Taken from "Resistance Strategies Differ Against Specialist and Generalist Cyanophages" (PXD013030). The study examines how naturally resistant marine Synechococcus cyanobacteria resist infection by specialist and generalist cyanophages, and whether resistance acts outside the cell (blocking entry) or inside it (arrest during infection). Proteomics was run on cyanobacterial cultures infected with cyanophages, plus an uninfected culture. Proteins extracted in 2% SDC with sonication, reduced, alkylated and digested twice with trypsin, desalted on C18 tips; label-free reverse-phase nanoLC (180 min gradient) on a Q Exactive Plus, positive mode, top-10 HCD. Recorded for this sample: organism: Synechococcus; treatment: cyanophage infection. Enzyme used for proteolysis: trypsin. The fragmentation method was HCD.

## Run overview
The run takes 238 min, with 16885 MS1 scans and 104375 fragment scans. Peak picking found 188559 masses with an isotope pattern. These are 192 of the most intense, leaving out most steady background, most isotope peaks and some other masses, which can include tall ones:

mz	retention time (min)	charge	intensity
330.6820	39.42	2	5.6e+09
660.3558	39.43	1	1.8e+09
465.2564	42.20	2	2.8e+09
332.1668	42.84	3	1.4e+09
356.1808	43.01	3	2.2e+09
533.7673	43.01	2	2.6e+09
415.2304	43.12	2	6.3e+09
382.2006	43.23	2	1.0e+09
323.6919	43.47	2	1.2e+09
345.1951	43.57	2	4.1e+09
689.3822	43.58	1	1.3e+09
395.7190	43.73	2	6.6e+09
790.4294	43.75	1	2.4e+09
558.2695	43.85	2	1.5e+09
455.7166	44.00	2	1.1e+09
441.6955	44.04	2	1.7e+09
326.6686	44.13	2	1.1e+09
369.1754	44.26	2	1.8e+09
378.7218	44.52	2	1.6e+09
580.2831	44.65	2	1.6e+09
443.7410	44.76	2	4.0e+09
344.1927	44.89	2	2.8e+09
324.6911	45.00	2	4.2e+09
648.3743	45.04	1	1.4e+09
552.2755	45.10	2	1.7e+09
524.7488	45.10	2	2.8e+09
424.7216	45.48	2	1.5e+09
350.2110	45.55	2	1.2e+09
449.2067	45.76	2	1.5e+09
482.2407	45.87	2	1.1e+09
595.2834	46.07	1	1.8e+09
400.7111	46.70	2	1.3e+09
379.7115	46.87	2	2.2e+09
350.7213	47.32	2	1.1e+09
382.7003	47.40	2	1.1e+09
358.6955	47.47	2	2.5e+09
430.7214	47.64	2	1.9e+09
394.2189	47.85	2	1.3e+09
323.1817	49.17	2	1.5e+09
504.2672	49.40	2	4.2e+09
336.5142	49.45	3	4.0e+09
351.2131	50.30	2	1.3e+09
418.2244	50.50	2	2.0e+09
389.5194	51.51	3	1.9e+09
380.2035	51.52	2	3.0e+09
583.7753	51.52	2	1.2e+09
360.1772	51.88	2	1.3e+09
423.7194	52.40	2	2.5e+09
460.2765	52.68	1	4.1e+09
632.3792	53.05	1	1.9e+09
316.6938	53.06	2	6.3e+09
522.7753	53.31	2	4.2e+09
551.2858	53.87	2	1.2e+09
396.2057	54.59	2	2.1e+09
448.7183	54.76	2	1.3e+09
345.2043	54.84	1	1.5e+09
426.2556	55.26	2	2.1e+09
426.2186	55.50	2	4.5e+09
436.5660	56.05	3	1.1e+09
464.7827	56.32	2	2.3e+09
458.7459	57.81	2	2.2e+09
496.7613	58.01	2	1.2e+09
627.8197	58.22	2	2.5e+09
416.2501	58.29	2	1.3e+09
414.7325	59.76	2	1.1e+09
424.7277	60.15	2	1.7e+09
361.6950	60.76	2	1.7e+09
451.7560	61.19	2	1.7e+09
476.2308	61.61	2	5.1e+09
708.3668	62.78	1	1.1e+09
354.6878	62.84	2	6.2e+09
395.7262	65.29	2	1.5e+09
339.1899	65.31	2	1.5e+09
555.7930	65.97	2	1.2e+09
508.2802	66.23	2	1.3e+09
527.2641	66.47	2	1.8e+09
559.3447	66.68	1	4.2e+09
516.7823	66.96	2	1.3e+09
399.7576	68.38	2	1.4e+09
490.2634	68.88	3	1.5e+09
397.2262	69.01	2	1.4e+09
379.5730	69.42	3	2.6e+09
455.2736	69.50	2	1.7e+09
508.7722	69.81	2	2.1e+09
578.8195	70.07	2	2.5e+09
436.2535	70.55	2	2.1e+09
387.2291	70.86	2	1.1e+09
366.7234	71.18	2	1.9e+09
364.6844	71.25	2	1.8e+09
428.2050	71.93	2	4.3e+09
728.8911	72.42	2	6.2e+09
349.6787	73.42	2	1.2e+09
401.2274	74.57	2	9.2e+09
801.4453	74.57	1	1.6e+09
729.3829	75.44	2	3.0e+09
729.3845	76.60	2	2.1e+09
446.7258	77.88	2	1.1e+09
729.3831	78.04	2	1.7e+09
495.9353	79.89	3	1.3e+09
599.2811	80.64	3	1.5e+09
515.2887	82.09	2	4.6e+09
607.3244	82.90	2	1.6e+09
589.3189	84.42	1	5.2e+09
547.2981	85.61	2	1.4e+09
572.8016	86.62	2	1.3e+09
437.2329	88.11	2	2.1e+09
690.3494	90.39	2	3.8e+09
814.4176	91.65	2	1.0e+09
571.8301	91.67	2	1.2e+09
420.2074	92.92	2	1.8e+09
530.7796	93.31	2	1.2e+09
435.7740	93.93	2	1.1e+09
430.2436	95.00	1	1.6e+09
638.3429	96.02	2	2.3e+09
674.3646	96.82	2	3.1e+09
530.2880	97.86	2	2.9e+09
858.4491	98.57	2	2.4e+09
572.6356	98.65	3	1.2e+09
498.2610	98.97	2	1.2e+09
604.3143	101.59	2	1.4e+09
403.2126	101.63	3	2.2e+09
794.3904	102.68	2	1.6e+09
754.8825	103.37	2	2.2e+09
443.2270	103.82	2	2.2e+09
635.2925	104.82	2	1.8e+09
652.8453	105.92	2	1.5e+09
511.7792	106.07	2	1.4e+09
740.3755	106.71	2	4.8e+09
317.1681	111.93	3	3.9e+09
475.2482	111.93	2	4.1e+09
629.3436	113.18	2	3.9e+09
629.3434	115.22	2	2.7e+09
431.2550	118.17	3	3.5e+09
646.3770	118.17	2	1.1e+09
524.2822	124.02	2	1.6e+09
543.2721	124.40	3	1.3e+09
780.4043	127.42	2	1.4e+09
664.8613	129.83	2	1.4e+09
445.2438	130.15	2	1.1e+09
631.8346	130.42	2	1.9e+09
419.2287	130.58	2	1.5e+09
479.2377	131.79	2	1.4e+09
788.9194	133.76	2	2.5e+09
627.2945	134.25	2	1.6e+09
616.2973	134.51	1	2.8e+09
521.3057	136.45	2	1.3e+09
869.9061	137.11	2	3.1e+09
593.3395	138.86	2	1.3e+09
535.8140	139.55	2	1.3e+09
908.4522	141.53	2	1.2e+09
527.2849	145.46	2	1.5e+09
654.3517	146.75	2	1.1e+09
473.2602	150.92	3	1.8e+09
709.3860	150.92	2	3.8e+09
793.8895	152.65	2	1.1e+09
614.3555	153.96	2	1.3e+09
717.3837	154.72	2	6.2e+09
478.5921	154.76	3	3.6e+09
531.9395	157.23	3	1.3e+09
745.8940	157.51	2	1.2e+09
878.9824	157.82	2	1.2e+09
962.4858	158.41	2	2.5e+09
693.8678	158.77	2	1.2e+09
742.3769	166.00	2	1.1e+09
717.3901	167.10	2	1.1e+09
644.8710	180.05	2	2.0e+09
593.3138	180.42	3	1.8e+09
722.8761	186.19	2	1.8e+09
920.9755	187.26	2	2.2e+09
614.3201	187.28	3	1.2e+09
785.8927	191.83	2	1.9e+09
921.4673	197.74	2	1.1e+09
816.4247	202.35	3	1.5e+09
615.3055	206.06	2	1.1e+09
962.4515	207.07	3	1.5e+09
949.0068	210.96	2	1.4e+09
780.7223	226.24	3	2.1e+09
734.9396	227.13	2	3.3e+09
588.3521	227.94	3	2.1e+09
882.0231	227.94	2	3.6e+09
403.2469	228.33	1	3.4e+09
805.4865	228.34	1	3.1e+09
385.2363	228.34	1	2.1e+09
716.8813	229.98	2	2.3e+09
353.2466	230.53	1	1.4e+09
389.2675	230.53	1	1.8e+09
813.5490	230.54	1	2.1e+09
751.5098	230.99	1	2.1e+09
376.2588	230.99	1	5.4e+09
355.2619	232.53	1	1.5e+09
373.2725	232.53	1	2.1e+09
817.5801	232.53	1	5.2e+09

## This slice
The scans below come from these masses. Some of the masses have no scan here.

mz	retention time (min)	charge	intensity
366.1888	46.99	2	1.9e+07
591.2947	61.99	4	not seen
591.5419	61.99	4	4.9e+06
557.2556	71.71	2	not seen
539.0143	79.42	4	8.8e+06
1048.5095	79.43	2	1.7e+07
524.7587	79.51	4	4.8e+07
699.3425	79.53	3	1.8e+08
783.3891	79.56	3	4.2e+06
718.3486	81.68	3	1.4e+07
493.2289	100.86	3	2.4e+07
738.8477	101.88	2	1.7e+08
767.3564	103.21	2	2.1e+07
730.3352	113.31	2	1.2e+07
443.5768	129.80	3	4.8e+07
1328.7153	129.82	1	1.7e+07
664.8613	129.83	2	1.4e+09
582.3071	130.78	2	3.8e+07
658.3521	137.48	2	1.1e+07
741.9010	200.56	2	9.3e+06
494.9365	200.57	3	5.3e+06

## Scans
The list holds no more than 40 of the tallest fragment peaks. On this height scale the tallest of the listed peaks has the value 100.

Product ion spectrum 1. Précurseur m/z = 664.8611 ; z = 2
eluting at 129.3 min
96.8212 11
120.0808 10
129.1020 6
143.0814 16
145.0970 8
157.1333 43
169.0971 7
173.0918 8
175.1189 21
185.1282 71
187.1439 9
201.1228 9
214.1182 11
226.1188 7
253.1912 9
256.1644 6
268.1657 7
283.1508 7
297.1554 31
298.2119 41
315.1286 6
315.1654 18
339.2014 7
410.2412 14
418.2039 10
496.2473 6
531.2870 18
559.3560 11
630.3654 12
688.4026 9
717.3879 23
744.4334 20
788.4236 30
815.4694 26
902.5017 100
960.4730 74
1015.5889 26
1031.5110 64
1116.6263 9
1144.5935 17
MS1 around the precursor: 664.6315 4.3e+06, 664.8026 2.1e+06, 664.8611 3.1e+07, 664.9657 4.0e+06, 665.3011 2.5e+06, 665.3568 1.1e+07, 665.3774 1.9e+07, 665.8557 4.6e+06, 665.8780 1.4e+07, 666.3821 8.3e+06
Suggested sequence: ALLAGDASVLQDR
Est. probability: 99%
Interpreted peaks:
| m/z | ion |
|---|---|
| 157.1333 | a2 |
| 175.1189 | y1 |
| 185.1282 | b2 |
| 298.2119 | b3 |
| 315.1286 | AGDA internal |
| 418.2039 | y3 |
| 531.2870 | y4 |
| 717.3879 | y6 |
| 788.4236 | y7 |
| 960.4730 | y9 |
| 1031.5110 | y10 |
| 1144.5935 | y11 |

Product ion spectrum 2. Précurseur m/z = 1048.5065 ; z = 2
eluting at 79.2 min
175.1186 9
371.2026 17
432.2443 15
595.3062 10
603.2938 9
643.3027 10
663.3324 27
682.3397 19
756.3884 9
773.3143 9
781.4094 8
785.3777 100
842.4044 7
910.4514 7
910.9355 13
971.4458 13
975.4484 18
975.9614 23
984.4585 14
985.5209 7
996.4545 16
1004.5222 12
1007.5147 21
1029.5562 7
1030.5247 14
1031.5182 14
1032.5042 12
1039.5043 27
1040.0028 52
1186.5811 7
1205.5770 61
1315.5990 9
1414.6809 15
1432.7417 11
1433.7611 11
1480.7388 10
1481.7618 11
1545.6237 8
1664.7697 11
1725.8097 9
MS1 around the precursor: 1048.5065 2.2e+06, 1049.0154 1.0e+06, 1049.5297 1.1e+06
Suggested sequence: RVDEVNEESKEVSYGVEK
Est. probability: 99%
Interpreted peaks:
| m/z | ion |
|---|---|
| 371.2026 | b3 |
| 432.2443 | y4 |
| 595.3062 | y5 |
| 682.3397 | y6 |
| 781.4094 | y7 |
| 842.4044 | b7 |
| 910.4514 | y8 |
| 910.9355 | b16^2+ |
| 971.4458 | b8 |
| 975.4484 | b17^2+ |
| 1039.5043 | precursor-H2O^2+ |
| 1040.0028 | precursor-NH3^2+ |
| 1186.5811 | b10 |
| 1315.5990 | b11 |
| 1414.6809 | b12 |
| 1664.7697 | b14 |
| 1725.8097 | y15 |

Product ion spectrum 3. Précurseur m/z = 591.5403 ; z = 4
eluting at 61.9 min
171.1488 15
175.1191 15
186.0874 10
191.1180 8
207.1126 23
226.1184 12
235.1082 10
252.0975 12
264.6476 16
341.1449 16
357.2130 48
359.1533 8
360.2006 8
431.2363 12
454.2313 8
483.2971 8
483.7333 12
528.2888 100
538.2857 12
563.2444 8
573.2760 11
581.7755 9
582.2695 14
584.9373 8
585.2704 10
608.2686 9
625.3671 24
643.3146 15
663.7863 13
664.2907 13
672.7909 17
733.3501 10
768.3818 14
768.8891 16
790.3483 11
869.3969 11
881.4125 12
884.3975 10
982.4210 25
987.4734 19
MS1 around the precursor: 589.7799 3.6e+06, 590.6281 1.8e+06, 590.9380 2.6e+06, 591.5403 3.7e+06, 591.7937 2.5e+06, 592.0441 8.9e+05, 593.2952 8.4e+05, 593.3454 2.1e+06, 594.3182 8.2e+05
Suggested sequence: AAGSKPIPTNKDTYQM(+15.99)DPANAR via the M+1 peak
Est. probability: 85%
Interpreted peaks:
| m/z | ion |
|---|---|
| 175.1191 | y1 |
| 264.6476 | y5^2+ |
| 360.2006 | y3 |
| 431.2363 | y4 |
| 528.2888 | y5 |
| 625.3671 | b7 |
| 643.3146 | y6 |
| 790.3483 | y7 |
| 869.3969 | y15^2+ |

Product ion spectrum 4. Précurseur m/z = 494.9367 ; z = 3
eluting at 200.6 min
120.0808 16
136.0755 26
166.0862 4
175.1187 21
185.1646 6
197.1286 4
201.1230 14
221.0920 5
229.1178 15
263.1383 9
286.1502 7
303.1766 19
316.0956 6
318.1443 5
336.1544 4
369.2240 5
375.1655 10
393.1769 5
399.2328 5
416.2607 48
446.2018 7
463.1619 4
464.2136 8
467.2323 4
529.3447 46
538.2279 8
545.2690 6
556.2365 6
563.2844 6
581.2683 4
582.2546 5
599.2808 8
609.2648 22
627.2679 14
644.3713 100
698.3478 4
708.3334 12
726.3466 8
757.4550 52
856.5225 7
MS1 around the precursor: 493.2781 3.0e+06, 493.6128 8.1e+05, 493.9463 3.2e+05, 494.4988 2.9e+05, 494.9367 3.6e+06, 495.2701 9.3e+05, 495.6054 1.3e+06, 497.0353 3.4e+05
Suggested sequence: YGATYAVLDILQR
Est. probability: 99%
Interpreted peaks:
| m/z | ion |
|---|---|
| 136.0755 | immonium Y |
| 175.1187 | y1 |
| 201.1230 | LD-CO internal |
| 221.0920 | b2 |
| 229.1178 | LD internal |
| 286.1502 | y2-NH3 |
| 303.1766 | y2 |
| 318.1443 | ATY-H2O internal |
| 336.1544 | ATY internal |
| 375.1655 | b4-H2O |
| 393.1769 | b4 |
| 399.2328 | y3-NH3 |
| 416.2607 | y3 |
| 529.3447 | y4 |
| 538.2279 | b5-H2O |
| 556.2365 | b5 |
| 609.2648 | b6-H2O |
| 644.3713 | y5 |
| 698.3478 | a7 |
| 708.3334 | b7-H2O |
| 726.3466 | b7 |
| 757.4550 | y6 |
| 856.5225 | y7 |

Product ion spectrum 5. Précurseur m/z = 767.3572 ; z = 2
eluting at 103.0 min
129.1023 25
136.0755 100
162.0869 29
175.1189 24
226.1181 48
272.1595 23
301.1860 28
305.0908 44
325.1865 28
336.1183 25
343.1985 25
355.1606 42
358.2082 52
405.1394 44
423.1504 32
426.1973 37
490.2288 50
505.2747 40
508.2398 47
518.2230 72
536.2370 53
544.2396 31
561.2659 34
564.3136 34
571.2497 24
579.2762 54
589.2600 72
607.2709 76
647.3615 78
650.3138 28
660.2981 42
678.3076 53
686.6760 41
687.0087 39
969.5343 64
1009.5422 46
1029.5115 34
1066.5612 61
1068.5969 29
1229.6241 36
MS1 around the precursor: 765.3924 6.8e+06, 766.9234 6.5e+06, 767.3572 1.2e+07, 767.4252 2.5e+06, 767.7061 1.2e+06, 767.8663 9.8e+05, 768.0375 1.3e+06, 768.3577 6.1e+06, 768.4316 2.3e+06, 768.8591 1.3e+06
Suggested sequence: (+57.02)-SC(+57.02)YGPPNGIQVER
Est. probability: 30%
Interpreted peaks:
| m/z | ion |
|---|---|
| 136.0755 | immonium Y |
| 175.1189 | y1 |
| 305.0908 | b2 |
| 505.2747 | y9^2+ |
| 1009.5422 | y9 |
| 1066.5612 | y10 |
| 1229.6241 | y11 |

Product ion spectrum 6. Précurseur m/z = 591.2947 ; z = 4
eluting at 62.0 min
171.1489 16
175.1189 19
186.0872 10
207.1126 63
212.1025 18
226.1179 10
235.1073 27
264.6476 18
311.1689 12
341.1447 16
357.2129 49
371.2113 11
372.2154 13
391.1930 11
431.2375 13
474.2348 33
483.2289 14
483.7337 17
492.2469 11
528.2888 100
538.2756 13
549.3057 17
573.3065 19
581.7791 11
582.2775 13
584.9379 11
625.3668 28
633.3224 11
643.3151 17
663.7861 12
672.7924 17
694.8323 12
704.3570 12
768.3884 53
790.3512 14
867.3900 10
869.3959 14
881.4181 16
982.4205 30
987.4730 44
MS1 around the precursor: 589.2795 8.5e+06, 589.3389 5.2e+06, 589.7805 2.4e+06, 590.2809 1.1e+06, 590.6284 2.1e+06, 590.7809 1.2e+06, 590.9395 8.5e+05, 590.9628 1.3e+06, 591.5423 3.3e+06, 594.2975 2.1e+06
Suggested sequence: AAGSKPIPTNKDTYQM(+15.99)DPANAR
Est. probability: 90%
Interpreted peaks:
| m/z | ion |
|---|---|
| 175.1189 | y1 |
| 264.6476 | y5^2+ |
| 431.2375 | y4 |
| 528.2888 | y5 |
| 625.3668 | b7 |
| 643.3151 | y6 |
| 790.3512 | y7 |
| 869.3959 | y15^2+ |

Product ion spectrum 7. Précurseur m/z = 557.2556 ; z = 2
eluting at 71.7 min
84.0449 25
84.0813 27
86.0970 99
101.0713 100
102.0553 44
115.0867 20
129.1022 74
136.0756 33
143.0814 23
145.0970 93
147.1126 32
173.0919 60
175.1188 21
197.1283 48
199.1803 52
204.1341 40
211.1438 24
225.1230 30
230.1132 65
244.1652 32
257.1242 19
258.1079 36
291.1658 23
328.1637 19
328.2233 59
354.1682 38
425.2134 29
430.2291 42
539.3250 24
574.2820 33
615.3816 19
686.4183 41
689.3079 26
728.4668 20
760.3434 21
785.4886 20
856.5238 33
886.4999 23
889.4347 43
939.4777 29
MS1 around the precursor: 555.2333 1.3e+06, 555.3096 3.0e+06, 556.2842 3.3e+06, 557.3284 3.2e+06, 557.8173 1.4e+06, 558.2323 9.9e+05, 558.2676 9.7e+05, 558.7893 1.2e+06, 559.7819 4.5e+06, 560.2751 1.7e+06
Suggested sequence: (-17.03)-QLEADGSPEGK
Est. probability: 99%
Interpreted peaks:
| m/z | ion |
|---|---|
| 84.0449 | a1 |
| 84.0813 | immonium K-NH3 |
| 86.0970 | immonium L/I |
| 101.0713 | immonium Q |
| 102.0553 | immonium E |
| 129.1022 | y1-H2O |
| 147.1126 | y1 |
| 197.1283 | a2 |
| 204.1341 | y2 |
| 225.1230 | b2 |
| 354.1682 | b3 |
| 430.2291 | y4 |
| 574.2820 | y6 |
| 689.3079 | y7 |
| 760.3434 | y8 |

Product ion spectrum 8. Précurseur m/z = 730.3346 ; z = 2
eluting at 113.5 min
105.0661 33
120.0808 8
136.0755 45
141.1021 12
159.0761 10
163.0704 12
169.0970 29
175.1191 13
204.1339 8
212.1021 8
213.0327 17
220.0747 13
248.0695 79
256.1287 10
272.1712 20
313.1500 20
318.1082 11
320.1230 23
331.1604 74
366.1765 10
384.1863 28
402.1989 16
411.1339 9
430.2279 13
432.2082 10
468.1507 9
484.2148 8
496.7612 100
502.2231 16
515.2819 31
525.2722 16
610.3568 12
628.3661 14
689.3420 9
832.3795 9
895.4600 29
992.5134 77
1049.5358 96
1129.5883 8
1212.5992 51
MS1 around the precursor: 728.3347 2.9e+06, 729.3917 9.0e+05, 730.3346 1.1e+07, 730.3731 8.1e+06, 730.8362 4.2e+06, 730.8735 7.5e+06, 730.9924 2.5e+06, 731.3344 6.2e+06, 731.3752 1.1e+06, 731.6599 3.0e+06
Suggested sequence: SC(+57.02)YGPPN(-17.03)GIQVER
Est. probability: 30%
Could also be: SC(+57.02)YGPPNGIQ(-17.03)VER - 5%
Positional isomers that this scan does not fully resolve.
Interpreted peaks for the leading candidate:
| m/z | ion |
|---|---|
| 136.0755 | immonium Y |
| 175.1191 | y1 |
| 220.0747 | a2 |
| 248.0695 | b2 |
| 411.1339 | b3 |
| 468.1507 | b4 |
| 496.7612 | y9^2+ |
| 525.2722 | y10^2+ |
| 895.4600 | y8 |
| 992.5134 | y9 |
| 1049.5358 | y10 |
| 1212.5992 | y11 |

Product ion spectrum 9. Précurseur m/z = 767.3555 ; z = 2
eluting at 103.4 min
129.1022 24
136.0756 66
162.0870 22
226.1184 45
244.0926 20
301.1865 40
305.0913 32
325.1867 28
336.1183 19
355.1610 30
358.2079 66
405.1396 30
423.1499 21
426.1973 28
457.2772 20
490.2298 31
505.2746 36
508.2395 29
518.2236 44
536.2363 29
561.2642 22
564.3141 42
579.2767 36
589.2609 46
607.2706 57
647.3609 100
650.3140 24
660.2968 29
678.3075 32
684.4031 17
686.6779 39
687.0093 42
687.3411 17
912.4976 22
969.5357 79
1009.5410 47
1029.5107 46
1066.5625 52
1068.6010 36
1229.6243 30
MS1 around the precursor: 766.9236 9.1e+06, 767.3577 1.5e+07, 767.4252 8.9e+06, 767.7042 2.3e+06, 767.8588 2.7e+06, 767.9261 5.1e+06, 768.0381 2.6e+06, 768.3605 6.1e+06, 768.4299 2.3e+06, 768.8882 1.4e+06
Suggested sequence: (+57.02)-SC(+57.02)YGPPNGIQVER
Est. probability: 30%
Interpreted peaks:
| m/z | ion |
|---|---|
| 136.0756 | immonium Y |
| 305.0913 | b2 |
| 505.2746 | y9^2+ |
| 912.4976 | y8 |
| 1009.5410 | y9 |
| 1066.5625 | y10 |
| 1229.6243 | y11 |

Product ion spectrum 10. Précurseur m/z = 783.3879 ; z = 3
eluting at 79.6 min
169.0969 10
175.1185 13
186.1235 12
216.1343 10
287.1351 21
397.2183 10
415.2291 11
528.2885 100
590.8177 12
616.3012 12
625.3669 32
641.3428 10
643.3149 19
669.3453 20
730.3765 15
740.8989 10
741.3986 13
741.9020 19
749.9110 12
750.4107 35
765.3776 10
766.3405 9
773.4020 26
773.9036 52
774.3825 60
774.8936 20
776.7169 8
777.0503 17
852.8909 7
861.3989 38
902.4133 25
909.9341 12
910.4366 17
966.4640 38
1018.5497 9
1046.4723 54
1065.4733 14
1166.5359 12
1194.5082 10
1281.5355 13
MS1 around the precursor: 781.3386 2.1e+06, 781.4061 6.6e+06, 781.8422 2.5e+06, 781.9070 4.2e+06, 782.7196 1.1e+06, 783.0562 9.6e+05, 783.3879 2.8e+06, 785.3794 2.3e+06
Suggested sequence: AAGSKPIPTNKDTYQMDPANAR via the M+2 peak
Est. probability: 90%
Interpreted peaks:
| m/z | ion |
|---|---|
| 169.0969 | PA internal |
| 175.1185 | y1 |
| 216.1343 | SK internal |
| 287.1351 | b4 |
| 397.2183 | b5-H2O |
| 415.2291 | b5 |
| 528.2885 | y5 |
| 590.8177 | b12^2+ |
| 625.3669 | b7 |
| 641.3428 | b13^2+ |
| 643.3149 | y6 |
| 776.7169 | precursor-H2O^3+ |
| 777.0503 | precursor-NH3^3+ |
| 852.8909 | y15-NH3^2+ |
| 861.3989 | y15^2+ |
| 902.4133 | y8 |
| 909.9341 | b17^2+ |
| 910.4366 | b17^2+ iso1 |
| 966.4640 | y17^2+ |
| 1065.4733 | y9 |
| 1166.5359 | y10 |

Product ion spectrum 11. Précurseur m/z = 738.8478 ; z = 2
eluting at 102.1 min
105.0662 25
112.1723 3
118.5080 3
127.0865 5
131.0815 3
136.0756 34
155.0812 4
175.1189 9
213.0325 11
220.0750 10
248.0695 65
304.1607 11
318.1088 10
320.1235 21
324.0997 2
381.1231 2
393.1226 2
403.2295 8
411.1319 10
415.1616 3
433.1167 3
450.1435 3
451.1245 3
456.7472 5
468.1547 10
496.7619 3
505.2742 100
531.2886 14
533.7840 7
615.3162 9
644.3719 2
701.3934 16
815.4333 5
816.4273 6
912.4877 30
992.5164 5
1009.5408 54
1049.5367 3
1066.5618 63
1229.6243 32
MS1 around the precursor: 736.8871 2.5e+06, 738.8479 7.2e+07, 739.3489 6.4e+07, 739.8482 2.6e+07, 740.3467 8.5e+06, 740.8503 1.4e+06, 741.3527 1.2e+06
Suggested sequence: SC(+57.02)YGPPNGIQVER
Est. probability: 99%
Interpreted peaks:
| m/z | ion |
|---|---|
| 127.0865 | GP-CO internal |
| 136.0756 | immonium Y |
| 155.0812 | GP internal |
| 175.1189 | y1 |
| 220.0750 | a2 |
| 248.0695 | b2 |
| 304.1607 | y2 |
| 324.0997 | C(+57.02)Y internal |
| 381.1231 | C(+57.02)YG internal |
| 393.1226 | b3-H2O |
| 403.2295 | y3 |
| 411.1319 | b3 |
| 450.1435 | b4-H2O |
| 456.7472 | y8^2+ |
| 468.1547 | b4 |
| 496.7619 | y9-NH3^2+ |
| 505.2742 | y9^2+ |
| 531.2886 | y4 |
| 533.7840 | y10^2+ |
| 615.3162 | y11^2+ |
| 644.3719 | y5 |
| 701.3934 | y6 |
| 815.4333 | y7 |
| 912.4877 | y8 |
| 992.5164 | y9-NH3 |
| 1009.5408 | y9 |
| 1049.5367 | y10-NH3 |
| 1066.5618 | y10 |
| 1229.6243 | y11 |

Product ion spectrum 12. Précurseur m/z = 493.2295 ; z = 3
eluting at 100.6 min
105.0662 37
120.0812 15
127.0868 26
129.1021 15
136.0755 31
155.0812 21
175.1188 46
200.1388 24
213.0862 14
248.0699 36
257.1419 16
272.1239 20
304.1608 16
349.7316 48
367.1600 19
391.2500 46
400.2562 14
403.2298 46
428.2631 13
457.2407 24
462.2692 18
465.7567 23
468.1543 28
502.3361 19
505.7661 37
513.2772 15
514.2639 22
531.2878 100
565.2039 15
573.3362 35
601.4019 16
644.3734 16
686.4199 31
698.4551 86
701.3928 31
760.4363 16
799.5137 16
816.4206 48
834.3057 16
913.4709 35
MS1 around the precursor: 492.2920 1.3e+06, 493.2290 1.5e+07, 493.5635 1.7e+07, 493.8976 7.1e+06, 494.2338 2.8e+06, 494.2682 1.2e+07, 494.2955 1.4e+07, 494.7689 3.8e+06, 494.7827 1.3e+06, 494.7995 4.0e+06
Against scan 11, the neutral mass is about 0.99 Da heavier. Shared peaks include scan 11's b2, b4, y1, y2, y3, y4, y5 and y6. Moved by the same mass, divided by the ion's charge: scan 11's y7 to 816.4206, y8 to 913.4709, y8^2+ to 457.2407, y9^2+ to 505.7661.
Suggested sequence: SC(+57.02)YGPPN(+0.98)GIQVER
Est. probability: 99%
Interpreted peaks:
| m/z | ion |
|---|---|
| 127.0868 | GP-CO internal |
| 136.0755 | immonium Y |
| 155.0812 | GP internal |
| 175.1188 | y1 |
| 213.0862 | PN(+0.98) internal |
| 248.0699 | b2 |
| 257.1419 | y4-H2O^2+ |
| 304.1608 | y2 |
| 367.1600 | GPPN(+0.98) internal |
| 403.2298 | y3 |
| 457.2407 | y8^2+ |
| 468.1543 | b4 |
| 505.7661 | y9^2+ |
| 513.2772 | y4-H2O |
| 514.2639 | y4-NH3 |
| 531.2878 | y4 |
| 565.2039 | b5 |
| 644.3734 | y5 |
| 701.3928 | y6 |
| 816.4206 | y7 |
| 834.3057 | b8 |
| 913.4709 | y8 |

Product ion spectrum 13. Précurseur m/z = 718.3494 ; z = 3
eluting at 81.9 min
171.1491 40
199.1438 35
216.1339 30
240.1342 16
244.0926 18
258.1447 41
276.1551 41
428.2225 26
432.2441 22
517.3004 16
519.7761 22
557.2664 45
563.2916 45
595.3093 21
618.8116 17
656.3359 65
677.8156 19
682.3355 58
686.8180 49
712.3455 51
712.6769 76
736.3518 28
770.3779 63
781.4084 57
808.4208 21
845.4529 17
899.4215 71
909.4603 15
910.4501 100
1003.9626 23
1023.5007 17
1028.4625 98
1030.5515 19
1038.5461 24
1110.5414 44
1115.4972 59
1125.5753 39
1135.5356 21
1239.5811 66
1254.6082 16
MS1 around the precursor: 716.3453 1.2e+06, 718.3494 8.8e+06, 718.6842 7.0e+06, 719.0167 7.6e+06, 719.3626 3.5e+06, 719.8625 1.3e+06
Against scan 2, the neutral mass is about 57.03 Da heavier. Recurring here: that scan's y4, y5, y6, y7 and y8. Moved by the same mass, divided by the ion's charge: scan 2's b3 to 428.2225, b7 to 899.4215, b8 to 1028.4625, b17^2+ to 1003.9626.
Suggested sequence: (+57.02)-RVDEVNEESKEVSYGVEK
Est. probability: 55%
Could also be: RVD(+57.02)EVNEESKEVSYGVEK - 10%
Positional isomers that this scan does not fully resolve.
Interpreted peaks for the leading candidate:
| m/z | ion |
|---|---|
| 216.1339 | SK internal |
| 244.0926 | NE internal |
| 258.1447 | y2-H2O |
| 276.1551 | y2 |
| 428.2225 | b3 |
| 432.2441 | y4 |
| 519.7761 | y9^2+ |
| 557.2664 | b4 |
| 563.2916 | y10^2+ |
| 595.3093 | y5 |
| 618.8116 | y11-H2O^2+ |
| 656.3359 | b5 |
| 677.8156 | b11-H2O^2+ |
| 682.3355 | y6 |
| 686.8180 | b11^2+ |
| 712.3455 | precursor-H2O^3+ |
| 712.6769 | precursor-NH3^3+ |
| 736.3518 | b12^2+ |
| 770.3779 | b6 |
| 781.4084 | y7 |
| 899.4215 | b7 |
| 910.4501 | y8 |
| 1003.9626 | b17^2+ |
| 1028.4625 | b8 |
| 1038.5461 | y9 |
| 1115.4972 | b9 |
| 1125.5753 | y10 |
| 1254.6082 | y11 |

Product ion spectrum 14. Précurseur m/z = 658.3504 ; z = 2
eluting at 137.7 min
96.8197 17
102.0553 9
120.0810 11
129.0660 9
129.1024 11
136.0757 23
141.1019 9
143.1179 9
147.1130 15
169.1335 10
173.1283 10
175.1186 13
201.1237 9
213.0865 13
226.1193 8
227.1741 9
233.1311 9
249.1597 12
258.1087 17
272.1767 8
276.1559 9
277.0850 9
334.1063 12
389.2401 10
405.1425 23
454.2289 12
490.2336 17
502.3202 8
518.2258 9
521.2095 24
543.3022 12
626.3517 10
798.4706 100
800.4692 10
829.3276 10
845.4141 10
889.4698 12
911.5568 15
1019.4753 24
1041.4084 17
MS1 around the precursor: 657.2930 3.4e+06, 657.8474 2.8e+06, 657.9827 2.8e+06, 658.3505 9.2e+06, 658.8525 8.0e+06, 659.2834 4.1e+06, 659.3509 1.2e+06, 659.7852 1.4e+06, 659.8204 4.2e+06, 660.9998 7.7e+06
Suggested sequence: AGEM(+15.99)LPQALLEK
Est. probability: 99%
Interpreted peaks:
| m/z | ion |
|---|---|
| 102.0553 | immonium E |
| 129.0660 | b2 |
| 129.1024 | y1-H2O |
| 147.1130 | y1 |
| 258.1087 | b3 |
| 276.1559 | y2 |
| 334.1063 | GEM(+15.99) internal |
| 389.2401 | y3 |
| 405.1425 | b4 |
| 454.2289 | b5-CH4SO |
| 490.2336 | a5 |
| 502.3202 | y4 |
| 518.2258 | b5 |
| 626.3517 | precursor-CH4SO^2+ |
| 798.4706 | y7 |
| 911.5568 | y8 |

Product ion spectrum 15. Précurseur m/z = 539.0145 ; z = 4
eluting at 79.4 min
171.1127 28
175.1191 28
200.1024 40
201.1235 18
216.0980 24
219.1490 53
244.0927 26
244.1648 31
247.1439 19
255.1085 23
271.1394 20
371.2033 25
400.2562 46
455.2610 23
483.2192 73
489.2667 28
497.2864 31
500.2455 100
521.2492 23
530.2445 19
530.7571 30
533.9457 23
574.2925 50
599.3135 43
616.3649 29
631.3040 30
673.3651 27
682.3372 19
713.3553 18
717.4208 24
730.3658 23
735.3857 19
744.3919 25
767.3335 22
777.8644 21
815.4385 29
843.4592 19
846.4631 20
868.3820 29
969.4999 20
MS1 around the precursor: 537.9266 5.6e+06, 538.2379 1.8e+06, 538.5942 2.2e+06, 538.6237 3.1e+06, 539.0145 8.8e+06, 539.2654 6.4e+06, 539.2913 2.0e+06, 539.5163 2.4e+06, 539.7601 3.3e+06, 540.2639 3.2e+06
Suggested sequence: RVDEVNEESK(+57.02)EVSYGVEK
Est. probability: 15%
Could also be: RVDEVNEESKE(+57.02)VSYGVEK - 10%; RVDEVNE(+57.02)ESKEVSYGVEK - 5%; RVDEVNEE(+57.02)SKEVSYGVEK - 5%
Positional isomers that this scan does not fully resolve.
Interpreted peaks for the leading candidate:
| m/z | ion |
|---|---|
| 371.2033 | b3 |
| 483.2192 | b4-NH3 |
| 500.2455 | b4 |
| 599.3135 | b5 |
| 682.3372 | y6 |
| 713.3553 | b6 |
| 777.8644 | y13^2+ |

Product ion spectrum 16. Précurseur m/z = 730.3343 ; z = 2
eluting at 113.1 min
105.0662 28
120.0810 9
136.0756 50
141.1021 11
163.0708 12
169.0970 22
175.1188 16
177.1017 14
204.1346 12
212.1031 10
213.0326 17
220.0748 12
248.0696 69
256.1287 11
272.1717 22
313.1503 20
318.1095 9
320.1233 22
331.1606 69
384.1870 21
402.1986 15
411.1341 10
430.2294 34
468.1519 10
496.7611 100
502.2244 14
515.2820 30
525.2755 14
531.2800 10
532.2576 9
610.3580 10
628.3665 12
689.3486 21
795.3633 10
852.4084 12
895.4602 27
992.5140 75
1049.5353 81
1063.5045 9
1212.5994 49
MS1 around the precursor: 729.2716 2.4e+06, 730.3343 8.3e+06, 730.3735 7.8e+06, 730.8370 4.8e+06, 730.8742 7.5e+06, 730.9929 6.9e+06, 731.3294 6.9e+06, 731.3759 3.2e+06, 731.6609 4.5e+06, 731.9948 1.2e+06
Compared with scan 11, this peptide measures about 17.03 Da lighter. Shared peaks include that scan's b2, b3, b4 and y1. Shifted by that mass, divided by the ion's charge: that scan's y8 to 895.4602, y9 to 992.5140, y9^2+ to 496.7611, y10 to 1049.5353, y10^2+ to 525.2755.
Suggested sequence: SC(+57.02)YGPPN(-17.03)GIQVER
Est. probability: 65%
Interpreted peaks:
| m/z | ion |
|---|---|
| 136.0756 | immonium Y |
| 175.1188 | y1 |
| 220.0748 | a2 |
| 248.0696 | b2 |
| 411.1341 | b3 |
| 468.1519 | b4 |
| 496.7611 | y9^2+ |
| 525.2755 | y10^2+ |
| 895.4602 | y8 |
| 992.5140 | y9 |
| 1049.5353 | y10 |
| 1212.5994 | y11 |

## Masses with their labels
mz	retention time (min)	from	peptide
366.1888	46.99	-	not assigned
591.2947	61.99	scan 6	AAGSKPIPTNKDTYQM(+15.99)DPANAR
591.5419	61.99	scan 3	AAGSKPIPTNKDTYQM(+15.99)DPANAR via the M+1 peak
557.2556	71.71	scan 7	(-17.03)-QLEADGSPEGK
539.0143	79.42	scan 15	RVDEVNEESK(+57.02)EVSYGVEK (only a guess)
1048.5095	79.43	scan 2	RVDEVNEESKEVSYGVEK
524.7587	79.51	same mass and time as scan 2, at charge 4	RVDEVNEESKEVSYGVEK
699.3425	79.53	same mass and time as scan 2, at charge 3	RVDEVNEESKEVSYGVEK
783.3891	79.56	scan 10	AAGSKPIPTNKDTYQMDPANAR via the M+2 peak
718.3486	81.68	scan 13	(+57.02)-RVDEVNEESKEVSYGVEK (uncertain)
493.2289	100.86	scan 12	SC(+57.02)YGPPN(+0.98)GIQVER
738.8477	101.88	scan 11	SC(+57.02)YGPPNGIQVER
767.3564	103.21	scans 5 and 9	(+57.02)-SC(+57.02)YGPPNGIQVER (only a guess)
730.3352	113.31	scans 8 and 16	SC(+57.02)YGPPN(-17.03)GIQVER (uncertain)
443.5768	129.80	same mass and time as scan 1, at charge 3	ALLAGDASVLQDR
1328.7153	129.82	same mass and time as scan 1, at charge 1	ALLAGDASVLQDR
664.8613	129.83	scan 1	ALLAGDASVLQDR
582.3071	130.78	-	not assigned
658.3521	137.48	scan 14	AGEM(+15.99)LPQALLEK
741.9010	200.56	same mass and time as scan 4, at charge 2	YGATYAVLDILQR
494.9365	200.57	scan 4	YGATYAVLDILQR